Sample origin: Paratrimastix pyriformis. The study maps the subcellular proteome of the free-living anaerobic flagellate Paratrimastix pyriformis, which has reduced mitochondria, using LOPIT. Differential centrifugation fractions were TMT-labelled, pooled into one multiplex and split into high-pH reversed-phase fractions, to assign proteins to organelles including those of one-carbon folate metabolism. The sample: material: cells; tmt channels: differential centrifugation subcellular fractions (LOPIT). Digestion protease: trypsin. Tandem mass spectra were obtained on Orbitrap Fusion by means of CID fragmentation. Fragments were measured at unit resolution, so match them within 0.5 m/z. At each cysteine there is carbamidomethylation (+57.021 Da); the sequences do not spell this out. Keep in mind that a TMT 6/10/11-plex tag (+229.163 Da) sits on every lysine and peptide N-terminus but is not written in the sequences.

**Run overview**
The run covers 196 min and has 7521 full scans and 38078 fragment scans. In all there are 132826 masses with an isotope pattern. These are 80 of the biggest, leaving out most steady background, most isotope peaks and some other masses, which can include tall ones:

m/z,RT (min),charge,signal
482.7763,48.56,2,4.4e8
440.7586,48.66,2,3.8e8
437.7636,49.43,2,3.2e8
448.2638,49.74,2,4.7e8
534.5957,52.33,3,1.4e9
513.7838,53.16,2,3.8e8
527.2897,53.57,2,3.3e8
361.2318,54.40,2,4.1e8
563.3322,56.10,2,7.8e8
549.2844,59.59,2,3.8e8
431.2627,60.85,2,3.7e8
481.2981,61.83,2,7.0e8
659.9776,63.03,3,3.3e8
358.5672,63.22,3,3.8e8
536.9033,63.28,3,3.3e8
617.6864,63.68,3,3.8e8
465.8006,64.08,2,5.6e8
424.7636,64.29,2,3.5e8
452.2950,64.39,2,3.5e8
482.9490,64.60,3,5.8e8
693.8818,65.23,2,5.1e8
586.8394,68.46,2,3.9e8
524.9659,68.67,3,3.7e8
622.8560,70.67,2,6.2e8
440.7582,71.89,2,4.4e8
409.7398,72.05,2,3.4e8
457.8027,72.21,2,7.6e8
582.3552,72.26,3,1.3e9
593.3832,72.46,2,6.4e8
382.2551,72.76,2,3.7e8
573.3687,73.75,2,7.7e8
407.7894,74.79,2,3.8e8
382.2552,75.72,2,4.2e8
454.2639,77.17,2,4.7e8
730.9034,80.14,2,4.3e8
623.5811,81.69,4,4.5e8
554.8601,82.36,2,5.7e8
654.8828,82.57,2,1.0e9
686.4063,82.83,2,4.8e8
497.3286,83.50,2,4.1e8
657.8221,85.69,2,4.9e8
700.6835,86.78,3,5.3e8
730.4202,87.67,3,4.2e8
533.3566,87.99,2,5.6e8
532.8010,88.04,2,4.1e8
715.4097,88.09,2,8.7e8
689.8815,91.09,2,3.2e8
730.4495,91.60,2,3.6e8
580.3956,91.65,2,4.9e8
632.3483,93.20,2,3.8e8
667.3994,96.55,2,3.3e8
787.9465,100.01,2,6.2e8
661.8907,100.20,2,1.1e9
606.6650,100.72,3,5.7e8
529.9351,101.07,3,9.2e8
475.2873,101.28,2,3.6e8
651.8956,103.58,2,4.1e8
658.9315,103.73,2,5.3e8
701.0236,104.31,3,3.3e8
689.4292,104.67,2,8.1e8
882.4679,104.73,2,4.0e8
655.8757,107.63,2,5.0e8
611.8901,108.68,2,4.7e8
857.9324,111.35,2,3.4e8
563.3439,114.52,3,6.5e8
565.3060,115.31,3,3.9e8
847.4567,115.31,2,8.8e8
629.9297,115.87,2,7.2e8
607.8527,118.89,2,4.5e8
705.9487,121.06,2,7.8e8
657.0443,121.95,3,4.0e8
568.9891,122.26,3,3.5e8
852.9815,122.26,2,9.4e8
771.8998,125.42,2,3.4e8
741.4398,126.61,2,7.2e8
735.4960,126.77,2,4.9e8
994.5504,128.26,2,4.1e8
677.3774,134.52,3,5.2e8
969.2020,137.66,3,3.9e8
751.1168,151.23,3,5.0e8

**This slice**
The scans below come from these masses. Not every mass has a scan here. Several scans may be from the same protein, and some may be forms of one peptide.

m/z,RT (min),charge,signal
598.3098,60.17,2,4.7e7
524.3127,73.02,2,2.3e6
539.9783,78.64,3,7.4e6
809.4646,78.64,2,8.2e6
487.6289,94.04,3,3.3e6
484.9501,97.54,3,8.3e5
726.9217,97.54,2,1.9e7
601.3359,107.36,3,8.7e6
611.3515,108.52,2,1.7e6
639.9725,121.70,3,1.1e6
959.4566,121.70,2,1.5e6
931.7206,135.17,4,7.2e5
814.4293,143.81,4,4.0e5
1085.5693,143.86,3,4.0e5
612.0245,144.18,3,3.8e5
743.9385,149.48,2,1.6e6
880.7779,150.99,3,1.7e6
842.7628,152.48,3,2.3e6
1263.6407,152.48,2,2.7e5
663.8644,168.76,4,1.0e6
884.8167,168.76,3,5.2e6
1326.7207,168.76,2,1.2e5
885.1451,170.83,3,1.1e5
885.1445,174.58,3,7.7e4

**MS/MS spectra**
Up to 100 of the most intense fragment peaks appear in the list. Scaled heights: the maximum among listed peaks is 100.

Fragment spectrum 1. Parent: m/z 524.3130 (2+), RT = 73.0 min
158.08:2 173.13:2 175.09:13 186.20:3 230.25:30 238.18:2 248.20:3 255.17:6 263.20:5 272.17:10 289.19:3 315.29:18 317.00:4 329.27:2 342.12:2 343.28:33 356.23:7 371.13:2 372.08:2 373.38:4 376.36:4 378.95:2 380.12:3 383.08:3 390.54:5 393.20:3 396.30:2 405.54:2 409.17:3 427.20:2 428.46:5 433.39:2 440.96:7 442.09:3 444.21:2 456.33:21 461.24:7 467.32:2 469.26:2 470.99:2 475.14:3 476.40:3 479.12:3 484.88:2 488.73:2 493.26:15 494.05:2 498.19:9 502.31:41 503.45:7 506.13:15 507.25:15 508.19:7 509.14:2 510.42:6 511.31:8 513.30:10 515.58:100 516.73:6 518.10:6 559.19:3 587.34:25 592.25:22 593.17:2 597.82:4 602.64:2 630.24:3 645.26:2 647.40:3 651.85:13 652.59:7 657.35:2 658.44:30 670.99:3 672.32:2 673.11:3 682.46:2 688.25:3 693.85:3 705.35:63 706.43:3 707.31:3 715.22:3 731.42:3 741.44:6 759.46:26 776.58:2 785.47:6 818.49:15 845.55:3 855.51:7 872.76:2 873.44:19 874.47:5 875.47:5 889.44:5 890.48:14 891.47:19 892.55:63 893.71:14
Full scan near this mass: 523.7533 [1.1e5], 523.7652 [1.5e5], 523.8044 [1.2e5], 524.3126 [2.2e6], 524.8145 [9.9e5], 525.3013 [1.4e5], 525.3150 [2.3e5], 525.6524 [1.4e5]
Top hit: ILMATNR
ID confidence: 99%
Annotated peaks: 175.09 y1 +R | 289.19 y2 +N | 461.24 y4 +AT | 592.25 y5 +M | 705.35 y6 +L | 343.28 b1 +I | 456.33 b2 +L | 587.34 b3 +M | 658.44 b4 +A | 759.46 b5 +T | 873.44 b6 +N | 158.08 y1-NH3 | 272.17 y2-NH3 | 741.44 b5-H2O | 855.51 b6-H2O | 315.29 a1 | 515.58 precursor-H2O++ | 593.17 y5 iso1 | 706.43 y6 iso1 | 874.47 b6 iso1

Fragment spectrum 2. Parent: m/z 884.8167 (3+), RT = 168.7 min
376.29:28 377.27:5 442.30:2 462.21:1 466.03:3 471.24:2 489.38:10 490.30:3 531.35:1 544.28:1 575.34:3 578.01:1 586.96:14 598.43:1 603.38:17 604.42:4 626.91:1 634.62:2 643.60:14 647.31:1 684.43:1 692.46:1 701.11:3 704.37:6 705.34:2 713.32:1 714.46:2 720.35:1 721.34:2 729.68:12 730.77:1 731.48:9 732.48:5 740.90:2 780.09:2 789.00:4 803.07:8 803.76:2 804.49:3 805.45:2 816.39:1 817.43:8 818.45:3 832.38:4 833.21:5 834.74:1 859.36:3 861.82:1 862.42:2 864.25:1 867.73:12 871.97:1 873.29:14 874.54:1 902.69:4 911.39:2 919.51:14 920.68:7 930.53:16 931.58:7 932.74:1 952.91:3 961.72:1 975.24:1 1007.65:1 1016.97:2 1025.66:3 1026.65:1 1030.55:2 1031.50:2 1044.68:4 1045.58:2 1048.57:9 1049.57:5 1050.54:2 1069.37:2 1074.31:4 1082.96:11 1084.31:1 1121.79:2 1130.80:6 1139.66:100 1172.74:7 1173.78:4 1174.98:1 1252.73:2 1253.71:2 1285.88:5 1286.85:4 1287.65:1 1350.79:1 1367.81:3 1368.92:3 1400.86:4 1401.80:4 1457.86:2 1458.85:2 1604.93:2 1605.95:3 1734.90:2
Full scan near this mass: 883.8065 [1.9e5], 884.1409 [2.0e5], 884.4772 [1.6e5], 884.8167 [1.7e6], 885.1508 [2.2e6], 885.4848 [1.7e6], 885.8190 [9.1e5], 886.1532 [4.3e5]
Top hit: TMLELLNQLDGFESTQNIK
ID confidence: 99%
Annotated peaks: 376.29 y1 +K | 489.38 y2 +I | 603.38 y3 +N | 731.48 y4 +Q | 832.38 y5 +T | 919.51 y6 +S | 1048.57 y7 +E | 1252.73 y9 +GF | 1367.81 y10 +D | 740.90 y11++ +L | 575.34 b3 +TML | 704.37 b4 +E | 817.43 b5 +L | 930.53 b6 +L | 1044.68 b7 +N | 1172.74 b8 +Q | 586.96 b8++ | 643.60 b9++ +L | 1400.86 b10 +D | 701.11 b10++ | 729.68 b11++ +G | 803.07 b12++ +F | 867.73 b13++ +E | 1025.66 b16++ +STQ | 1082.96 b17++ +N | 471.24 y2-H2O | 714.46 y4-NH3 | 1031.50 y7-NH3 | 377.27 y1 iso1 | 490.30 y2 iso1 | 604.42 y3 iso1 | 705.34 b4 iso1 | 732.48 y4 iso1 | 818.45 b5 iso1 | 920.68 y6 iso1 | 931.58 b6 iso1 | 1045.58 b7 iso1 | 1049.57 y7 iso1 | 1173.78 b8 iso1 | 1253.71 y9 iso1

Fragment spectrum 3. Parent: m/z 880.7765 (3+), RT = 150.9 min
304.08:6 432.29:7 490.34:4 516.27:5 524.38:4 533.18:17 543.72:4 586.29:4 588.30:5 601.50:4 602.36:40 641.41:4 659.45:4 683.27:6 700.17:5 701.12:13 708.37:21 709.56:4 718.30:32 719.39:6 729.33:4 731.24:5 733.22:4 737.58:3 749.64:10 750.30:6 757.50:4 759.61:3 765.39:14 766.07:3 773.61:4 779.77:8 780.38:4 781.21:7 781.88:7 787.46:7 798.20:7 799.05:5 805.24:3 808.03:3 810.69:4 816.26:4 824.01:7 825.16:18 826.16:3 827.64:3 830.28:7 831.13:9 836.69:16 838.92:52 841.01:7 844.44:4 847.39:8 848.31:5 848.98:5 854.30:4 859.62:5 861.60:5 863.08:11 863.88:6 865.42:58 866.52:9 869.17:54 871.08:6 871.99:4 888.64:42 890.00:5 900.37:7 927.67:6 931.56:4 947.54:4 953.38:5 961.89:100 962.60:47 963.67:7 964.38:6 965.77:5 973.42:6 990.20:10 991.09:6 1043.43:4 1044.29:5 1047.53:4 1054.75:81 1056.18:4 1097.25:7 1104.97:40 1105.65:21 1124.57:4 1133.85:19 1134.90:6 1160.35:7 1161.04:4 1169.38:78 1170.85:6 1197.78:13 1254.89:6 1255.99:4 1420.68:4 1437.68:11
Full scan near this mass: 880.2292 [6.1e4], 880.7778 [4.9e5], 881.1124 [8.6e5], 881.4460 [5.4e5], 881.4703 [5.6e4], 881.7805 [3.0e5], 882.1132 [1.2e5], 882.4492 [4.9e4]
Top hit: AGPFGQIFRPDNFVFGQTGAGNN
ID confidence: 99%
Annotated peaks: 304.08 y3 +GNN | 432.29 y5 +GA | 533.18 y6 +T | 718.30 y8 +GQ | 865.42 y9 +F | 964.38 y10 +V | 1437.68 y14 | 871.08 y16++ +FR | 602.36 b4 | 659.45 b5 +G | 787.46 b6 +Q | 1047.53 b8 +IF | 708.37 b11++ +RPD | 765.39 b12++ +N | 838.92 b13++ +F | 888.64 b14++ +V | 961.89 b15++ +F | 1054.75 b17++ +GQ | 1104.97 b18++ +T | 1133.85 b19++ +G | 1169.38 b20++ +A | 1197.78 b21++ +G | 847.39 y9-H2O | 641.41 b5-H2O | 719.39 y8 iso1 | 866.52 y9 iso1

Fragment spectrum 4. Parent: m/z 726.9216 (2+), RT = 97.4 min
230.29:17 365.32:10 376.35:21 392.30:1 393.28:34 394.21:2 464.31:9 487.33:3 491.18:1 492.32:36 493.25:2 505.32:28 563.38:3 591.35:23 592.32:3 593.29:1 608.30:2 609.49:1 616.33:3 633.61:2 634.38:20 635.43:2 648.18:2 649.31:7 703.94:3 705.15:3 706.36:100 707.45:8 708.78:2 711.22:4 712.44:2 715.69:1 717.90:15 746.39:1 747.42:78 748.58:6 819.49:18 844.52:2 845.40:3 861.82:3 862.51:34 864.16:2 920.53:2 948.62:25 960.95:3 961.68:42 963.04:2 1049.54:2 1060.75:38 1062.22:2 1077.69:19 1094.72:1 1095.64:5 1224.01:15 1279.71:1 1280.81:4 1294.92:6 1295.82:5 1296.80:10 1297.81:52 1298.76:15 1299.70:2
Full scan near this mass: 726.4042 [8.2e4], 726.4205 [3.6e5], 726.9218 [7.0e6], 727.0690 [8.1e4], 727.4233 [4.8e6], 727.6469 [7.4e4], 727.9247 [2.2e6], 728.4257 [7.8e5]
Top hit: YVVDIEEK
ID confidence: 99%
Annotated peaks: 376.35 y1 +K | 505.32 y2 +E | 634.38 y3 +E | 747.42 y4 +I | 862.51 y5 +D | 961.68 y6 +V | 1060.75 y7 +V | 393.28 b1 +Y | 492.32 b2 +V | 591.35 b3 +V | 706.36 b4 +D | 819.49 b5 +I | 948.62 b6 +E | 1077.69 b7 +E | 487.33 y2-H2O | 616.33 y3-H2O | 844.52 y5-H2O | 845.40 y5-NH3 | 365.32 a1 | 464.31 a2 | 563.38 a3 | 717.90 precursor-H2O++ | 394.21 b1 iso1 | 493.25 b2 iso1 | 592.32 b3 iso1 | 635.43 y3 iso1 | 707.45 b4 iso1 | 748.58 y4 iso1

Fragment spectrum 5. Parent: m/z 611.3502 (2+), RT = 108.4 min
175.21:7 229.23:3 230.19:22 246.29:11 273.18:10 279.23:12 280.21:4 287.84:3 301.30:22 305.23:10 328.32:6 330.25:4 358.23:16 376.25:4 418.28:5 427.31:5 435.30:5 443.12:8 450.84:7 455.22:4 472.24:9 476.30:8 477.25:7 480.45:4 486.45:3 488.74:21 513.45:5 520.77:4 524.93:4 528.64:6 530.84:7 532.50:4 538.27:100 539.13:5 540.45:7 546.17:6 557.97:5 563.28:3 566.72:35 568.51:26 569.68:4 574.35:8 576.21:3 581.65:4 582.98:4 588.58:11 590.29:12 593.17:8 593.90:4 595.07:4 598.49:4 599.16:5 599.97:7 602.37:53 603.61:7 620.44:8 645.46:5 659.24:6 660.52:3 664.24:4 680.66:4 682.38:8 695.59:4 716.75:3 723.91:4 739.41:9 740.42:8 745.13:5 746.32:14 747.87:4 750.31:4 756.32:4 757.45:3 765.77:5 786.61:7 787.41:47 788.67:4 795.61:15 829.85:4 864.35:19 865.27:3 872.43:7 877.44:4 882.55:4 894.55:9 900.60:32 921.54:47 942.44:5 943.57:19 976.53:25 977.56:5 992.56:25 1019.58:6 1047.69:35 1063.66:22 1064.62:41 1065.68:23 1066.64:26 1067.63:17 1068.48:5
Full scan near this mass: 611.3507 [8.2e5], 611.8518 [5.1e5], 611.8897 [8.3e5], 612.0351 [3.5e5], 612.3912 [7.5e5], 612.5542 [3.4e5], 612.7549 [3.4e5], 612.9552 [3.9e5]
Top hit: AGPFGQIFR
ID confidence: 99%
Annotated peaks: 175.21 y1 +R | 435.30 y3 +IF | 563.28 y4 +Q | 620.44 y5 +G | 864.35 y7 +PF | 921.54 y8 +G | 301.30 b1 +A | 358.23 b2 +G | 455.22 b3 +P | 787.41 b6 +FGQ | 900.60 b7 +I | 1047.69 b8 +F | 305.23 y2-NH3 | 418.28 y3-NH3 | 882.55 b7-H2O | 273.18 a1 | 330.25 a2 | 427.31 a3 | 574.35 a4 | 865.27 y7 iso1

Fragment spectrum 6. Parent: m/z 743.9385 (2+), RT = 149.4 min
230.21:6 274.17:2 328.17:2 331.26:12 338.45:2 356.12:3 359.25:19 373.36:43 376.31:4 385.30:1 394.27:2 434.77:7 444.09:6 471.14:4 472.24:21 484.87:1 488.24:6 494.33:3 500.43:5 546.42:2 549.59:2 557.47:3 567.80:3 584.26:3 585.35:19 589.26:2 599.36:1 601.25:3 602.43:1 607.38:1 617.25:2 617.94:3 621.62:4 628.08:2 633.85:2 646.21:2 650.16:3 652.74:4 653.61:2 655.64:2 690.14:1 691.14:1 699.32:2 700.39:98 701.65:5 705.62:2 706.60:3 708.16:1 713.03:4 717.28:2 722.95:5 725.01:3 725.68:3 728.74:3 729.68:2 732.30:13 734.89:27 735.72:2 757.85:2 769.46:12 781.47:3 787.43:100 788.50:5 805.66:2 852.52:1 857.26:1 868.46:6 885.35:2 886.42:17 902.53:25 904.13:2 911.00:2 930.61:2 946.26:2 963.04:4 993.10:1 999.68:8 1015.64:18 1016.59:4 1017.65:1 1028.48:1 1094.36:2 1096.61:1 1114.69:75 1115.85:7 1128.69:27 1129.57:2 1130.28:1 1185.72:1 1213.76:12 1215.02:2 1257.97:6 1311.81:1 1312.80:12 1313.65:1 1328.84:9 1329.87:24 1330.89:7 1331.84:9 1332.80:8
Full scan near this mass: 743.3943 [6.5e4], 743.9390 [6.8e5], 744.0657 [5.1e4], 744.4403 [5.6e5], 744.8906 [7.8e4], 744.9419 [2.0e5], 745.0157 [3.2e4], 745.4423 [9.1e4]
Top hit: ELIDSVLDVVR
ID confidence: 99%
Annotated peaks: 373.36 y3 +VVR | 488.24 y4 +D | 902.53 y8 | 1015.64 y9 +I | 1128.69 y10 +L | 359.25 b1 +E | 472.24 b2 +L | 585.35 b3 +I | 886.42 b6 +DSV | 999.68 b7 +L | 1114.69 b8 +D | 1213.76 b9 +V | 1312.80 b10 +V | 868.46 b6-H2O | 331.26 a1 | 557.47 a3 | 700.39 b4 or y6 | 769.46 b5-H2O or y7-H2O | 787.43 y7 or b5 | 734.89 precursor-H2O++ | 1016.59 y9 iso1 | 1115.85 b8 iso1 | 1129.57 y10 iso1 | 1313.65 b10 iso1

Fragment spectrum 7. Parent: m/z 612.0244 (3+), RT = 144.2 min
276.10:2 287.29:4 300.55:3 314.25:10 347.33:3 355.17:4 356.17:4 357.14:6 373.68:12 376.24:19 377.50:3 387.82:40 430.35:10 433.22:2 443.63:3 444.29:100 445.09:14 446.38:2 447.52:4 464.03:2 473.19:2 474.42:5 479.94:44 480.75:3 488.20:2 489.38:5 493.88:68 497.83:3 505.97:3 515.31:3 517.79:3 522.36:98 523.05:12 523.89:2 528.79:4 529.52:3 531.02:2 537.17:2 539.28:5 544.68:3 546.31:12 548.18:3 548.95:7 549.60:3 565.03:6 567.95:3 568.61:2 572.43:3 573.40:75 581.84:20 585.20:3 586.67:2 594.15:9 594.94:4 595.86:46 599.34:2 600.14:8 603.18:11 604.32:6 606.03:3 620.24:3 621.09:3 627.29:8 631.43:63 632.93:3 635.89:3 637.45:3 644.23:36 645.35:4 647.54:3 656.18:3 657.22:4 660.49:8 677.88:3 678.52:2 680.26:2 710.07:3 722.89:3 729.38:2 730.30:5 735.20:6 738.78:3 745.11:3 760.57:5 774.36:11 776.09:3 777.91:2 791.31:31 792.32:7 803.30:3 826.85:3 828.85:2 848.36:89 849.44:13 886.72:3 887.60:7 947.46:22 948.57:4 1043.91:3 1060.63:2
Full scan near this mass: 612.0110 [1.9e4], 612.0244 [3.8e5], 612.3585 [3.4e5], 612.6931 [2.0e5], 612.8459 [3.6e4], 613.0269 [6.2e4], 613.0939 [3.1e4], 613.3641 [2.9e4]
Top hit: LHFFLVGFAPLTSR
ID confidence: 99%
Annotated peaks: 573.40 y5 | 644.23 y6 +A | 791.31 y7 +F | 848.36 y8 +G | 947.46 y9 +V | 1060.63 y10 +L | 627.29 b3 +LHF | 314.25 b3++ | 774.36 b4 +F | 387.82 b4++ | 444.29 b5++ +L | 493.88 b6++ +V | 522.36 b7++ +G | 595.86 b8++ +F | 631.43 b9++ +A | 599.34 a3 | 645.35 y6 iso1 | 792.32 y7 iso1 | 849.44 y8 iso1 | 948.57 y9 iso1

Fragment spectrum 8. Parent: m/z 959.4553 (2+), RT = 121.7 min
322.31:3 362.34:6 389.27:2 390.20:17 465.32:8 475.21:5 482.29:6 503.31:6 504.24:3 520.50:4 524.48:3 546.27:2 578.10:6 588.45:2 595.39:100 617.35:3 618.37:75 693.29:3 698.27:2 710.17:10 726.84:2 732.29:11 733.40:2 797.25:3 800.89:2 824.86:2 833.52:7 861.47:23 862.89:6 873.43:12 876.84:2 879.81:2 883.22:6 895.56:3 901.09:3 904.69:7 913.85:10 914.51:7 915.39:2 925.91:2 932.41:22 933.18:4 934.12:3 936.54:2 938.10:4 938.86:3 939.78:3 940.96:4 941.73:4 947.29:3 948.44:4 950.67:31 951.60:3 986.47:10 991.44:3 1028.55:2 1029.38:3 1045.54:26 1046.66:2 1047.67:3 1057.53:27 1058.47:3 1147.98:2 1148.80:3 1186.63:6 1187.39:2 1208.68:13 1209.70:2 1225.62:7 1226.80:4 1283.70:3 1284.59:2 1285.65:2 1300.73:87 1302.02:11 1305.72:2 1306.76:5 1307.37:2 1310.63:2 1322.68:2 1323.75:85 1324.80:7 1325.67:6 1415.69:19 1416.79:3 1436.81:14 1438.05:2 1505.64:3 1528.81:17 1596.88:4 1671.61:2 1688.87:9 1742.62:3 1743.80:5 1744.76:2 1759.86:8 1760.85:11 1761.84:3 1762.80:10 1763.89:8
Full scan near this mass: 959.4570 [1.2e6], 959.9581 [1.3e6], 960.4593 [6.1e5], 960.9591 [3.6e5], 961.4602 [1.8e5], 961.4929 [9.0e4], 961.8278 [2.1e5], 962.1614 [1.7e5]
Top hit: CIDNEALYDICFR
ID confidence: 99%
Annotated peaks: 322.31 y2 +FR | 482.29 y3 +C | 595.39 y4 +I | 873.43 y6 +YD | 986.47 y7 +L | 1057.53 y8 +A | 1186.63 y9 +E | 1300.73 y10 +N | 1415.69 y11 +D | 1528.81 y12 +I | 390.20 b1 +C | 503.31 b2 +I | 618.37 b3 +D | 732.29 b4 +N | 861.47 b5 +E | 932.41 b6 +A | 1045.54 b7 +L | 1208.68 b8 +Y | 1323.75 b9 +D | 1436.81 b10 +I | 1596.88 b11 +C | 1743.80 b12 +F | 465.32 y3-NH3 | 693.29 y5-NH3 | 1283.70 y10-NH3 | 914.51 b6-H2O | 1028.55 b7-NH3 | 1305.72 b9-H2O | 362.34 a1 | 833.52 a5 | 950.67 precursor-H2O++ | 733.40 b4 iso1 | 1046.66 b7 iso1 | 1058.47 y8 iso1 | 1209.70 b8 iso1 | 1284.59 y10-NH3 iso1 | 1324.80 b9 iso1 | 1416.79 y11 iso1 | 1744.76 b12 iso1

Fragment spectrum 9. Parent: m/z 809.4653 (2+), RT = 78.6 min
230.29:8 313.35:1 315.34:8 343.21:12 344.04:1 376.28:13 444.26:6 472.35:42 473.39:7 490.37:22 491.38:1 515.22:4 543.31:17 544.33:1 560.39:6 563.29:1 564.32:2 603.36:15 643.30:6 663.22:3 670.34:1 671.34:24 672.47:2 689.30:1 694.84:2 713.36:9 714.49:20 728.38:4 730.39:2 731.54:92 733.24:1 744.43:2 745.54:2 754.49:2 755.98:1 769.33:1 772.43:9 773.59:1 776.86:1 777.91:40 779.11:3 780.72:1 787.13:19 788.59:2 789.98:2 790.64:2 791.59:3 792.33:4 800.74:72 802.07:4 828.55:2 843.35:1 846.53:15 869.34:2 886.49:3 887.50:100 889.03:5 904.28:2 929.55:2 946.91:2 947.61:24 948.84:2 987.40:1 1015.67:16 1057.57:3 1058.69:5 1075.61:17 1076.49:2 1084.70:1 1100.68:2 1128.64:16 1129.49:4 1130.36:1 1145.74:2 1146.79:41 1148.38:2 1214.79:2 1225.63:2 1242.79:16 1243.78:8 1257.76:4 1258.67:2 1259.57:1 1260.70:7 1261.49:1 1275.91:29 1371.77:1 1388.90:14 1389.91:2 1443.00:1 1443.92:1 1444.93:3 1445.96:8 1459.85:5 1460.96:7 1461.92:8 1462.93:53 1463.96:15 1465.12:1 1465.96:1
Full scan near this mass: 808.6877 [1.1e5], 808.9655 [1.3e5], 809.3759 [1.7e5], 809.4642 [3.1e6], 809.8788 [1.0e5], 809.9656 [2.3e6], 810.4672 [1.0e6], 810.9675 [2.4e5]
Top hit: LEAQTDQLNK
ID confidence: 99%
Annotated peaks: 376.28 y1 +K | 490.37 y2 +N | 603.36 y3 +L | 731.54 y4 +Q | 846.53 y5 +D | 947.61 y6 +T | 1075.61 y7 +Q | 1146.79 y8 +A | 1275.91 y9 +E | 343.21 b1 +L | 472.35 b2 +E | 543.31 b3 +A | 671.34 b4 +Q | 772.43 b5 +T | 887.50 b6 +D | 1015.67 b7 +Q | 1128.64 b8 +L | 1242.79 b9 +N | 714.49 y4-NH3 | 929.55 y6-H2O | 1057.57 y7-H2O | 1058.69 y7-NH3 | 1257.76 y9-H2O | 754.49 b5-H2O | 315.34 a1 | 444.26 a2 | 1100.68 a8 | 800.74 precursor-H2O++ | 491.38 y2 iso1 | 544.33 b3 iso1 | 672.47 b4 iso1 | 773.59 b5 iso1 | 1076.49 y7 iso1 | 1129.49 b8 iso1 | 1243.78 b9 iso1

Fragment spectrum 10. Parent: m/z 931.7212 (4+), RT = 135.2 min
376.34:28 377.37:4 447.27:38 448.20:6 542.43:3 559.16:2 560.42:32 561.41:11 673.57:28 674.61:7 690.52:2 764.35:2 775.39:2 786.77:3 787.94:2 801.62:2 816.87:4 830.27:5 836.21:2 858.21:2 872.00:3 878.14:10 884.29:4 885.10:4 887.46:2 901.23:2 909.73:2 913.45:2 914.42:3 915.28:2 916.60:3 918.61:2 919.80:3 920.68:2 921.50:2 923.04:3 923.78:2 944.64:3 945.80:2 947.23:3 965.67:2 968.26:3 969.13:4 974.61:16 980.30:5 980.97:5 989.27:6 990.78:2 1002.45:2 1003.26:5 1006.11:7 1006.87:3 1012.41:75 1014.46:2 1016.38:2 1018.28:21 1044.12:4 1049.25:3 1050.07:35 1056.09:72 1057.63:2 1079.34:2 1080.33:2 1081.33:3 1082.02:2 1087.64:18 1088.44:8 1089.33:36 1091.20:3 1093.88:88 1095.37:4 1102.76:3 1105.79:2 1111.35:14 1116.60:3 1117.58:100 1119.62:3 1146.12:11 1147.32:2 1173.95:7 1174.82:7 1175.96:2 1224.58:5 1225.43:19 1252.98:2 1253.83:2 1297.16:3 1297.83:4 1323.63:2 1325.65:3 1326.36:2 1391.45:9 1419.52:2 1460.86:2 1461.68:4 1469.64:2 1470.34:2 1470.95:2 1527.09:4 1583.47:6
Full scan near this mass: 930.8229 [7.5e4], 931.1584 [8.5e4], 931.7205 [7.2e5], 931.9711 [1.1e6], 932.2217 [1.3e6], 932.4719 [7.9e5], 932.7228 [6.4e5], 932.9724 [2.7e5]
Top hit: EAESCDCLQGFQIAHSLGGGTGSGMGTLLIAK
ID confidence: 99%
Annotated peaks: 376.34 y1 +K | 447.27 y2 +A | 560.42 y3 +I | 673.57 y4 +L | 786.77 y5 +L | 944.64 y7 +GT | 1056.09 y29+++ | 921.50 b6 | 1081.33 b7 +C | 1224.58 b21++ | 1050.07 y29-H2O+++ | 377.37 y1 iso1 | 448.20 y2 iso1 | 561.41 y3 iso1 | 674.61 y4 iso1 | 787.94 y5 iso1 | 945.80 y7 iso1

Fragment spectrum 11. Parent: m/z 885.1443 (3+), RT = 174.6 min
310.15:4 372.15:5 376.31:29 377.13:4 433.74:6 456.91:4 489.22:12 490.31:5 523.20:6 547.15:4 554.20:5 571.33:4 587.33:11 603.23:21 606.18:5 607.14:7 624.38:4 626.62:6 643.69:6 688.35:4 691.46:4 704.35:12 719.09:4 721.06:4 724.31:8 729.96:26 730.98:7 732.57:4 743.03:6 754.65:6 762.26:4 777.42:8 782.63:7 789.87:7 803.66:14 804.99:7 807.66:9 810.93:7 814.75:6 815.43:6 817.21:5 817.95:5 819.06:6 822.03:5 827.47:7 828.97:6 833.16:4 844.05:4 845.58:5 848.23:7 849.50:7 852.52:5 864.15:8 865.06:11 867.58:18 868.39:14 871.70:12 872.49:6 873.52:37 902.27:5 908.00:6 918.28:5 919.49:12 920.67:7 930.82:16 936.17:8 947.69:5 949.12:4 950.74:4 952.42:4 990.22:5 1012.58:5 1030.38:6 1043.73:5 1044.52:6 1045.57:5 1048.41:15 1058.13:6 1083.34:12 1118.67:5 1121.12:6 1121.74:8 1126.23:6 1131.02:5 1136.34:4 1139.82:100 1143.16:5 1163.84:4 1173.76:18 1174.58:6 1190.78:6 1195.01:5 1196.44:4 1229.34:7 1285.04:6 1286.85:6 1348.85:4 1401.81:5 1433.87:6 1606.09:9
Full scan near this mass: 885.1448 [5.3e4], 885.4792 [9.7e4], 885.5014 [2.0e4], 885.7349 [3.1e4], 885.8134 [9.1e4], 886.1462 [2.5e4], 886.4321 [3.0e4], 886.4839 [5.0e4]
Compared with scan 2, this peptide measures about 0.98 Da heavier. Recurring here: scan 2's b8++, b11++, b17++, y1, y2, y3, y6 and y7.
Top hit: TMLELLN(deam)QLDGFESTQNIK
ID confidence: 85%
Could also be: TMLELLNQ(deam)LDGFESTQNIK (15%)
Annotated peaks for the first candidate: 376.31 y1 +K | 489.22 y2 +I | 603.23 y3 +N | 919.49 y6 +STQ | 1048.41 y7 +E | 804.99 y12++ | 704.35 b4 | 1173.76 b8 | 587.33 b8++ | 1401.81 b10 +LD | 729.96 b11++ +G | 803.66 b12++ +F | 1083.34 b17++ | 1139.82 b18++ +I | 377.13 y1 iso1 | 490.31 y2 iso1 | 920.67 y6 iso1 | 1174.58 b8 iso1

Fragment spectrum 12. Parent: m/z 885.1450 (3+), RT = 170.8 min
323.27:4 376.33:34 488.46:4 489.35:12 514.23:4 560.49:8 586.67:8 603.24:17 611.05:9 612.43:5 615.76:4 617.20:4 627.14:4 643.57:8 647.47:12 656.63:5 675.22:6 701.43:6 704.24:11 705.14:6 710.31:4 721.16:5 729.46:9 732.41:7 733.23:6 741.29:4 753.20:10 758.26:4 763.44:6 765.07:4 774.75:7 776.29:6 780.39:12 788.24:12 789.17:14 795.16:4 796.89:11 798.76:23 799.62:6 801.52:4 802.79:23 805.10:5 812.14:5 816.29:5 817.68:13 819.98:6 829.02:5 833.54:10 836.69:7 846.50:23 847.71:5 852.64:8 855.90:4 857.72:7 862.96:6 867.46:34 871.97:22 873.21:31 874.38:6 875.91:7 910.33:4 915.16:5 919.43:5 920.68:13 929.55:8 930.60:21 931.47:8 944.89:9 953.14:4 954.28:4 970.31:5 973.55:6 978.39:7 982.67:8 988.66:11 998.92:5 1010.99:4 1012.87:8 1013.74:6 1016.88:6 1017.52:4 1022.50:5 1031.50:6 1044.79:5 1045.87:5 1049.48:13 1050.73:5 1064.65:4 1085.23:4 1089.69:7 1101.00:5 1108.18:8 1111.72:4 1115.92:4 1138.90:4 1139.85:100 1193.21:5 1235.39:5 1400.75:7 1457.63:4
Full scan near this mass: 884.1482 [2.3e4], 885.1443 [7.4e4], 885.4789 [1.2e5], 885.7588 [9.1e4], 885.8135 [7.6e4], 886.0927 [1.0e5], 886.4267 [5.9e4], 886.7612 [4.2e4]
Same precursor as scan 11, but 4 min earlier. A modification may sit on another residue here, which would move the fragments between the two sites. The peaks in common include that scan's b4, b11++, b18++, y1, y2 and y3.
Top hit: TMLELLNQLDGFESTQ(deam)NIK
ID confidence: 90%
Could also be: TMLELLNQLDGFESTQN(deam)IK (10%)
Annotated peaks for the first candidate: 376.33 y1 +K | 489.35 y2 +I | 603.24 y3 +N | 833.54 y5 +TQ(deam) | 920.68 y6 +S | 1049.48 y7 +E | 704.24 b4 | 817.68 b5 +L | 930.60 b6 +L | 1400.75 b10 | 729.46 b11++ +G | 802.79 b12++ +F | 867.46 b13++ +E | 1139.85 b18++ | 705.14 b4 iso1 | 931.47 b6 iso1

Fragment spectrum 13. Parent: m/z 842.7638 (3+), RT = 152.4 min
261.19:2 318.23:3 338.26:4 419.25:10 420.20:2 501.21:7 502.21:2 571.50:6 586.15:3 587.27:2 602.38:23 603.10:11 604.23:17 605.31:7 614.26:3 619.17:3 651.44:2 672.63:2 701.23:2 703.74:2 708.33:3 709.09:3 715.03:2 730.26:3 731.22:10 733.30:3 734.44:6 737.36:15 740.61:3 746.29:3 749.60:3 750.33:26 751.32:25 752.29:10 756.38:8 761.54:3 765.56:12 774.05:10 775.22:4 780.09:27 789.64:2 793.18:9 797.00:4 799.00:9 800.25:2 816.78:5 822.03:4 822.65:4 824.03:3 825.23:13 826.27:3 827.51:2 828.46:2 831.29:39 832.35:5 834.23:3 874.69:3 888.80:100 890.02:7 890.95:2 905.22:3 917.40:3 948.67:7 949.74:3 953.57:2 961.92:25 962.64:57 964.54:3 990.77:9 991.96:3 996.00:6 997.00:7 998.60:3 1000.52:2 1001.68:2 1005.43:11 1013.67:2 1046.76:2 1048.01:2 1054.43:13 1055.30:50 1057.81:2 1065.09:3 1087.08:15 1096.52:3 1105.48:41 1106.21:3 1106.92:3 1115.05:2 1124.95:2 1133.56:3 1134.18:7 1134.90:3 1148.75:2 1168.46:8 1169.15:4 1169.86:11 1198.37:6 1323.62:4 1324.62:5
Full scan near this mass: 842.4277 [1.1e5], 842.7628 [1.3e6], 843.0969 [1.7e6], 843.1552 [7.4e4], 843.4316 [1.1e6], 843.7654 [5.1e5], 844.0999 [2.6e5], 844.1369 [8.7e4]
Against scan 3, the neutral mass is about 114.04 Da lighter. The peaks in common include scan 3's b4, b12++, b14++, b15++, b17++, b19++ and b20++. Shifted by that mass: that scan's y5 to 318.23 (y4 here), y6 to 419.25 (y5 here), y8 to 604.23 (y7 here), y14 to 1323.62 (y13 here).
Top hit: AGPFGQIFRPDNFVFGQTGAGN
ID confidence: 99%
Annotated peaks: 261.19 y3 +AGN | 318.23 y4 +G | 419.25 y5 +T | 604.23 y7 +GQ | 1323.62 y13 | 740.61 y14++ +R | 602.38 b4 | 765.56 b12++ | 888.80 b14++ +FV | 961.92 b15++ +F | 990.77 b16++ +G | 1054.43 b17++ +Q | 1105.48 b18++ +T | 1133.56 b19++ +G | 1169.15 b20++ +A | 733.30 y8-H2O | 420.20 y5 iso1 | 605.31 y7 iso1

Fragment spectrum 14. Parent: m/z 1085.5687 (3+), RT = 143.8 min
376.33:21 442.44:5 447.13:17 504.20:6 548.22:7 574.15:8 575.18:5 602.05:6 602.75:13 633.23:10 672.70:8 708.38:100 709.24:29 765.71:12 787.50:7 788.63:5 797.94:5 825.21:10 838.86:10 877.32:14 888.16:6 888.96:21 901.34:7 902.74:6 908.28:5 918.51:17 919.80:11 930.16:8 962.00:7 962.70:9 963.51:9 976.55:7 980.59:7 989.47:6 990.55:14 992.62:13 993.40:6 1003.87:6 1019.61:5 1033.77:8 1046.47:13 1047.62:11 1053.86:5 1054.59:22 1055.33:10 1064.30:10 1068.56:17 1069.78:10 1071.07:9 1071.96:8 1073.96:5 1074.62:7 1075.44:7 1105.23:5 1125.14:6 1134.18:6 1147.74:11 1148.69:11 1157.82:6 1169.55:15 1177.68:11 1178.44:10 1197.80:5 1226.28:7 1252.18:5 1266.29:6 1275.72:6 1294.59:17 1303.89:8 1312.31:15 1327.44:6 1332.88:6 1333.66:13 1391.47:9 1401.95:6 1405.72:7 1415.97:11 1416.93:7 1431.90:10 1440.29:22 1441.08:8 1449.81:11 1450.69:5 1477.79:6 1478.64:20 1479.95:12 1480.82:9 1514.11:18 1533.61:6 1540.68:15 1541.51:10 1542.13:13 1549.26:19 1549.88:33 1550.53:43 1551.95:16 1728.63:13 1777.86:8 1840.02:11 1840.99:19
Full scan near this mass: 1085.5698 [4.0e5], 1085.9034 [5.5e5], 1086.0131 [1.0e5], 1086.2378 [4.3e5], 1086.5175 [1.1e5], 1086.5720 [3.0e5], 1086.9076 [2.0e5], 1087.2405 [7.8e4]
Compared with scan 3, the neutral mass is about 614.38 Da heavier. Recurring here: that scan's b6, b11++, b12++, b13++, b14++, b15++, b17++ and b21++. Moved by the same mass: that scan's y3 to 918.51 (y6 here), y5 to 1046.47 (y8 here), y6 to 1147.74 (y9 here), y9 to 1479.95 (y12 here).
Top hit: AGPFGQIFRPDNFVFGQTGAGNNWAK
ID confidence: 99%
Annotated peaks: 376.33 y1 +K | 447.13 y2 +A | 633.23 y3 +W | 918.51 y6 +GNN | 989.47 y7 +A | 1046.47 y8 +G | 1147.74 y9 +T | 1275.72 y10 +Q | 1479.95 y12 +FG | 1840.02 y15 +NFV | 1327.44 y22++ | 1477.79 y25++ +GPF | 787.50 b6 | 708.38 b11++ | 765.71 b12++ +N | 838.86 b13++ +F | 888.96 b14++ +V | 962.00 b15++ +F | 990.55 b16++ +G | 1054.59 b17++ +Q | 1197.80 b21++ | 1440.29 b25++ or y24-H2O++ | 1480.82 y12 iso1

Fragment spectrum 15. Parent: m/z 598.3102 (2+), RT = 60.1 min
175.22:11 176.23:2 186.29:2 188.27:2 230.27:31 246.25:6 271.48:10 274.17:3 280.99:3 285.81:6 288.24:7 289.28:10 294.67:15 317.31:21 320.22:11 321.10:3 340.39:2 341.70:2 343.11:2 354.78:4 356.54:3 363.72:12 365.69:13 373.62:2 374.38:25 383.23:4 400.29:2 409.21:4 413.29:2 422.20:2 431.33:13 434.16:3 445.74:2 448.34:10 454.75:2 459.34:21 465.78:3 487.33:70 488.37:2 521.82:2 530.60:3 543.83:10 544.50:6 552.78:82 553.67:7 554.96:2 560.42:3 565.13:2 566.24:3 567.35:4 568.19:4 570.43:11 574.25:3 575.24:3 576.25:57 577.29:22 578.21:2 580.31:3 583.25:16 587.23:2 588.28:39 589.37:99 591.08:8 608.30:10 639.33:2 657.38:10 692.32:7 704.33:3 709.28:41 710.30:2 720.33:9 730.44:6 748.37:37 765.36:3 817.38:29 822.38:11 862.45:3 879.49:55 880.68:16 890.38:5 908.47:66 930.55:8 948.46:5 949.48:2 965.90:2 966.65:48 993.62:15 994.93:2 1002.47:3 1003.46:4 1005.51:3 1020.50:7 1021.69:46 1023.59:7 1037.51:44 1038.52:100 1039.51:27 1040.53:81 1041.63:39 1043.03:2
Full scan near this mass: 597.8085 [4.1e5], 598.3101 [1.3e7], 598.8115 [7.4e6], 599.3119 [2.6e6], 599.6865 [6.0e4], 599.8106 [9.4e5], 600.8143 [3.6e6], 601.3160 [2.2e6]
Top hit: SGITCCLR
ID confidence: 99%
Annotated peaks: 175.22 y1 +R | 288.24 y2 +L | 448.34 y3 +C | 608.30 y4 +C | 709.28 y5 +T | 822.38 y6 +I | 879.49 y7 +G | 317.31 b1 +S | 374.38 b2 +G | 487.33 b3 +I | 588.28 b4 +T | 748.37 b5 +C | 908.47 b6 +C | 1021.69 b7 +L | 692.32 y5-NH3 | 862.45 y7-NH3 | 570.43 b4-H2O | 730.44 b5-H2O | 890.38 b6-H2O | 1003.46 b7-H2O | 289.28 a1 | 459.34 a3 | 431.33 y3-NH3 or y7-H2O++ | 589.37 precursor-H2O++ | 488.37 b3 iso1 | 710.30 y5 iso1 | 880.68 y7 iso1

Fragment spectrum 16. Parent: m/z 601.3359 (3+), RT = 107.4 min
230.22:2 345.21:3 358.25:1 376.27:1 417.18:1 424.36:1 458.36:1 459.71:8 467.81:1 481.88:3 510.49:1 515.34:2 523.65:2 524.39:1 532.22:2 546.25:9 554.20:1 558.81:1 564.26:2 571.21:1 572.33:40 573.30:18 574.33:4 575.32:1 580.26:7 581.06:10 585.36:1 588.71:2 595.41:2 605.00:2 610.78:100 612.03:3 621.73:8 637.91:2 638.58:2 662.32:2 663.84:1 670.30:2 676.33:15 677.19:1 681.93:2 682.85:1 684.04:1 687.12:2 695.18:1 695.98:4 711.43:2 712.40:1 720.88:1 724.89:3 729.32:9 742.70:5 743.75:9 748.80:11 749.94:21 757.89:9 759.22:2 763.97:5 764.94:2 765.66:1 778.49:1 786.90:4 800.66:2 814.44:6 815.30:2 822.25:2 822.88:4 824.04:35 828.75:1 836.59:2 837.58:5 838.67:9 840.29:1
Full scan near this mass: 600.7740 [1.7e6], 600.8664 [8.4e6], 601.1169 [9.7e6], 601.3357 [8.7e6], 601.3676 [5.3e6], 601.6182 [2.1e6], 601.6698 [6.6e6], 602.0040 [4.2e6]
Top hit: DMKEEIFYLR
ID confidence: 99%
Annotated peaks: 711.43 y5 | 729.32 y9++ | 345.21 b1 +D | 481.88 b4++ +MKE | 546.25 b5++ +E | 676.33 b7++ +IF | 757.89 b8++ +Y | 814.44 b9++ +L | 580.26 y4-H2O | 748.80 b8-H2O++ | 712.40 y5 iso1

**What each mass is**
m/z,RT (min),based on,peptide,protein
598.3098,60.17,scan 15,SGITCCLR,Tubulin beta chain (A0ABQ8UUD6)
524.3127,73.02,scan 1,ILMATNR,26S proteasome regulatory subunit 8 (A0ABQ8UED2)
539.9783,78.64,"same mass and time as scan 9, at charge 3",LEAQTDQLNK,26S proteasome regulatory subunit 8 (A0ABQ8UED2)
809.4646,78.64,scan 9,LEAQTDQLNK,26S proteasome regulatory subunit 8 (A0ABQ8UED2)
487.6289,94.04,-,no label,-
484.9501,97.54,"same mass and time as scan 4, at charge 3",YVVDIEEK,26S proteasome regulatory subunit 8 (A0ABQ8UED2)
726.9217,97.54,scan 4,YVVDIEEK,26S proteasome regulatory subunit 8 (A0ABQ8UED2)
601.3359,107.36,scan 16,DMKEEIFYLR,26S proteasome regulatory subunit 8 (A0ABQ8UED2)
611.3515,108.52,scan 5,AGPFGQIFR,Tubulin beta chain (A0ABQ8UUD6)
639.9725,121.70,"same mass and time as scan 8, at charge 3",CIDNEALYDICFR,Tubulin beta chain (A0ABQ8UUD6)
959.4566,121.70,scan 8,CIDNEALYDICFR,Tubulin beta chain (A0ABQ8UUD6)
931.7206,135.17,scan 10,EAESCDCLQGFQIAHSLGGGTGSGMGTLLIAK,Tubulin beta chain (A0ABQ8UUD6)
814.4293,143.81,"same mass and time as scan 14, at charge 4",AGPFGQIFRPDNFVFGQTGAGNNWAK,Tubulin beta chain (A0ABQ8UUD6)
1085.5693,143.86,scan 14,AGPFGQIFRPDNFVFGQTGAGNNWAK,Tubulin beta chain (A0ABQ8UUD6)
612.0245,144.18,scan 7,LHFFLVGFAPLTSR,Tubulin beta chain (A0ABQ8UUD6)
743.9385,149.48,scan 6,ELIDSVLDVVR,Tubulin beta chain (A0ABQ8UUD6)
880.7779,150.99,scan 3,AGPFGQIFRPDNFVFGQTGAGNN,Tubulin beta chain (A0ABQ8UUD6)
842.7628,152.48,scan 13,AGPFGQIFRPDNFVFGQTGAGN,Tubulin beta chain (A0ABQ8UUD6)
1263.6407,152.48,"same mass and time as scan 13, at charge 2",AGPFGQIFRPDNFVFGQTGAGN,Tubulin beta chain (A0ABQ8UUD6)
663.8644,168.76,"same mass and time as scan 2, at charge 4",TMLELLNQLDGFESTQNIK,26S proteasome regulatory subunit 8 (A0ABQ8UED2)
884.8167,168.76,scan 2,TMLELLNQLDGFESTQNIK,26S proteasome regulatory subunit 8 (A0ABQ8UED2)
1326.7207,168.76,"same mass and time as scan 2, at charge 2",TMLELLNQLDGFESTQNIK,26S proteasome regulatory subunit 8 (A0ABQ8UED2)
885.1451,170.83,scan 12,TMLELLNQLDGFESTQ(deam)NIK (site uncertain),26S proteasome regulatory subunit 8 (A0ABQ8UED2)
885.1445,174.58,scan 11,TMLELLN(deam)QLDGFESTQNIK (site uncertain),26S proteasome regulatory subunit 8 (A0ABQ8UED2)

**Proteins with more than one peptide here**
- Scans 1, 2, 4, 9, 11, 12 and 16: 5 peptides of 26S proteasome regulatory subunit 8 (PAPYR_6865, A0ABQ8UED2). These scans cover residues 26-35, 39-48, 76-83 and 253-278 of its 387 residues.
- Scans 3, 5, 6, 7, 8, 10, 13, 14 and 15: 9 peptides of Tubulin beta chain (PAPYR_744, A0ABQ8UUD6). These scans cover residues 78-103, 111-121, 123-154, 201-213, 234-241 and 263-276 of its 452 residues.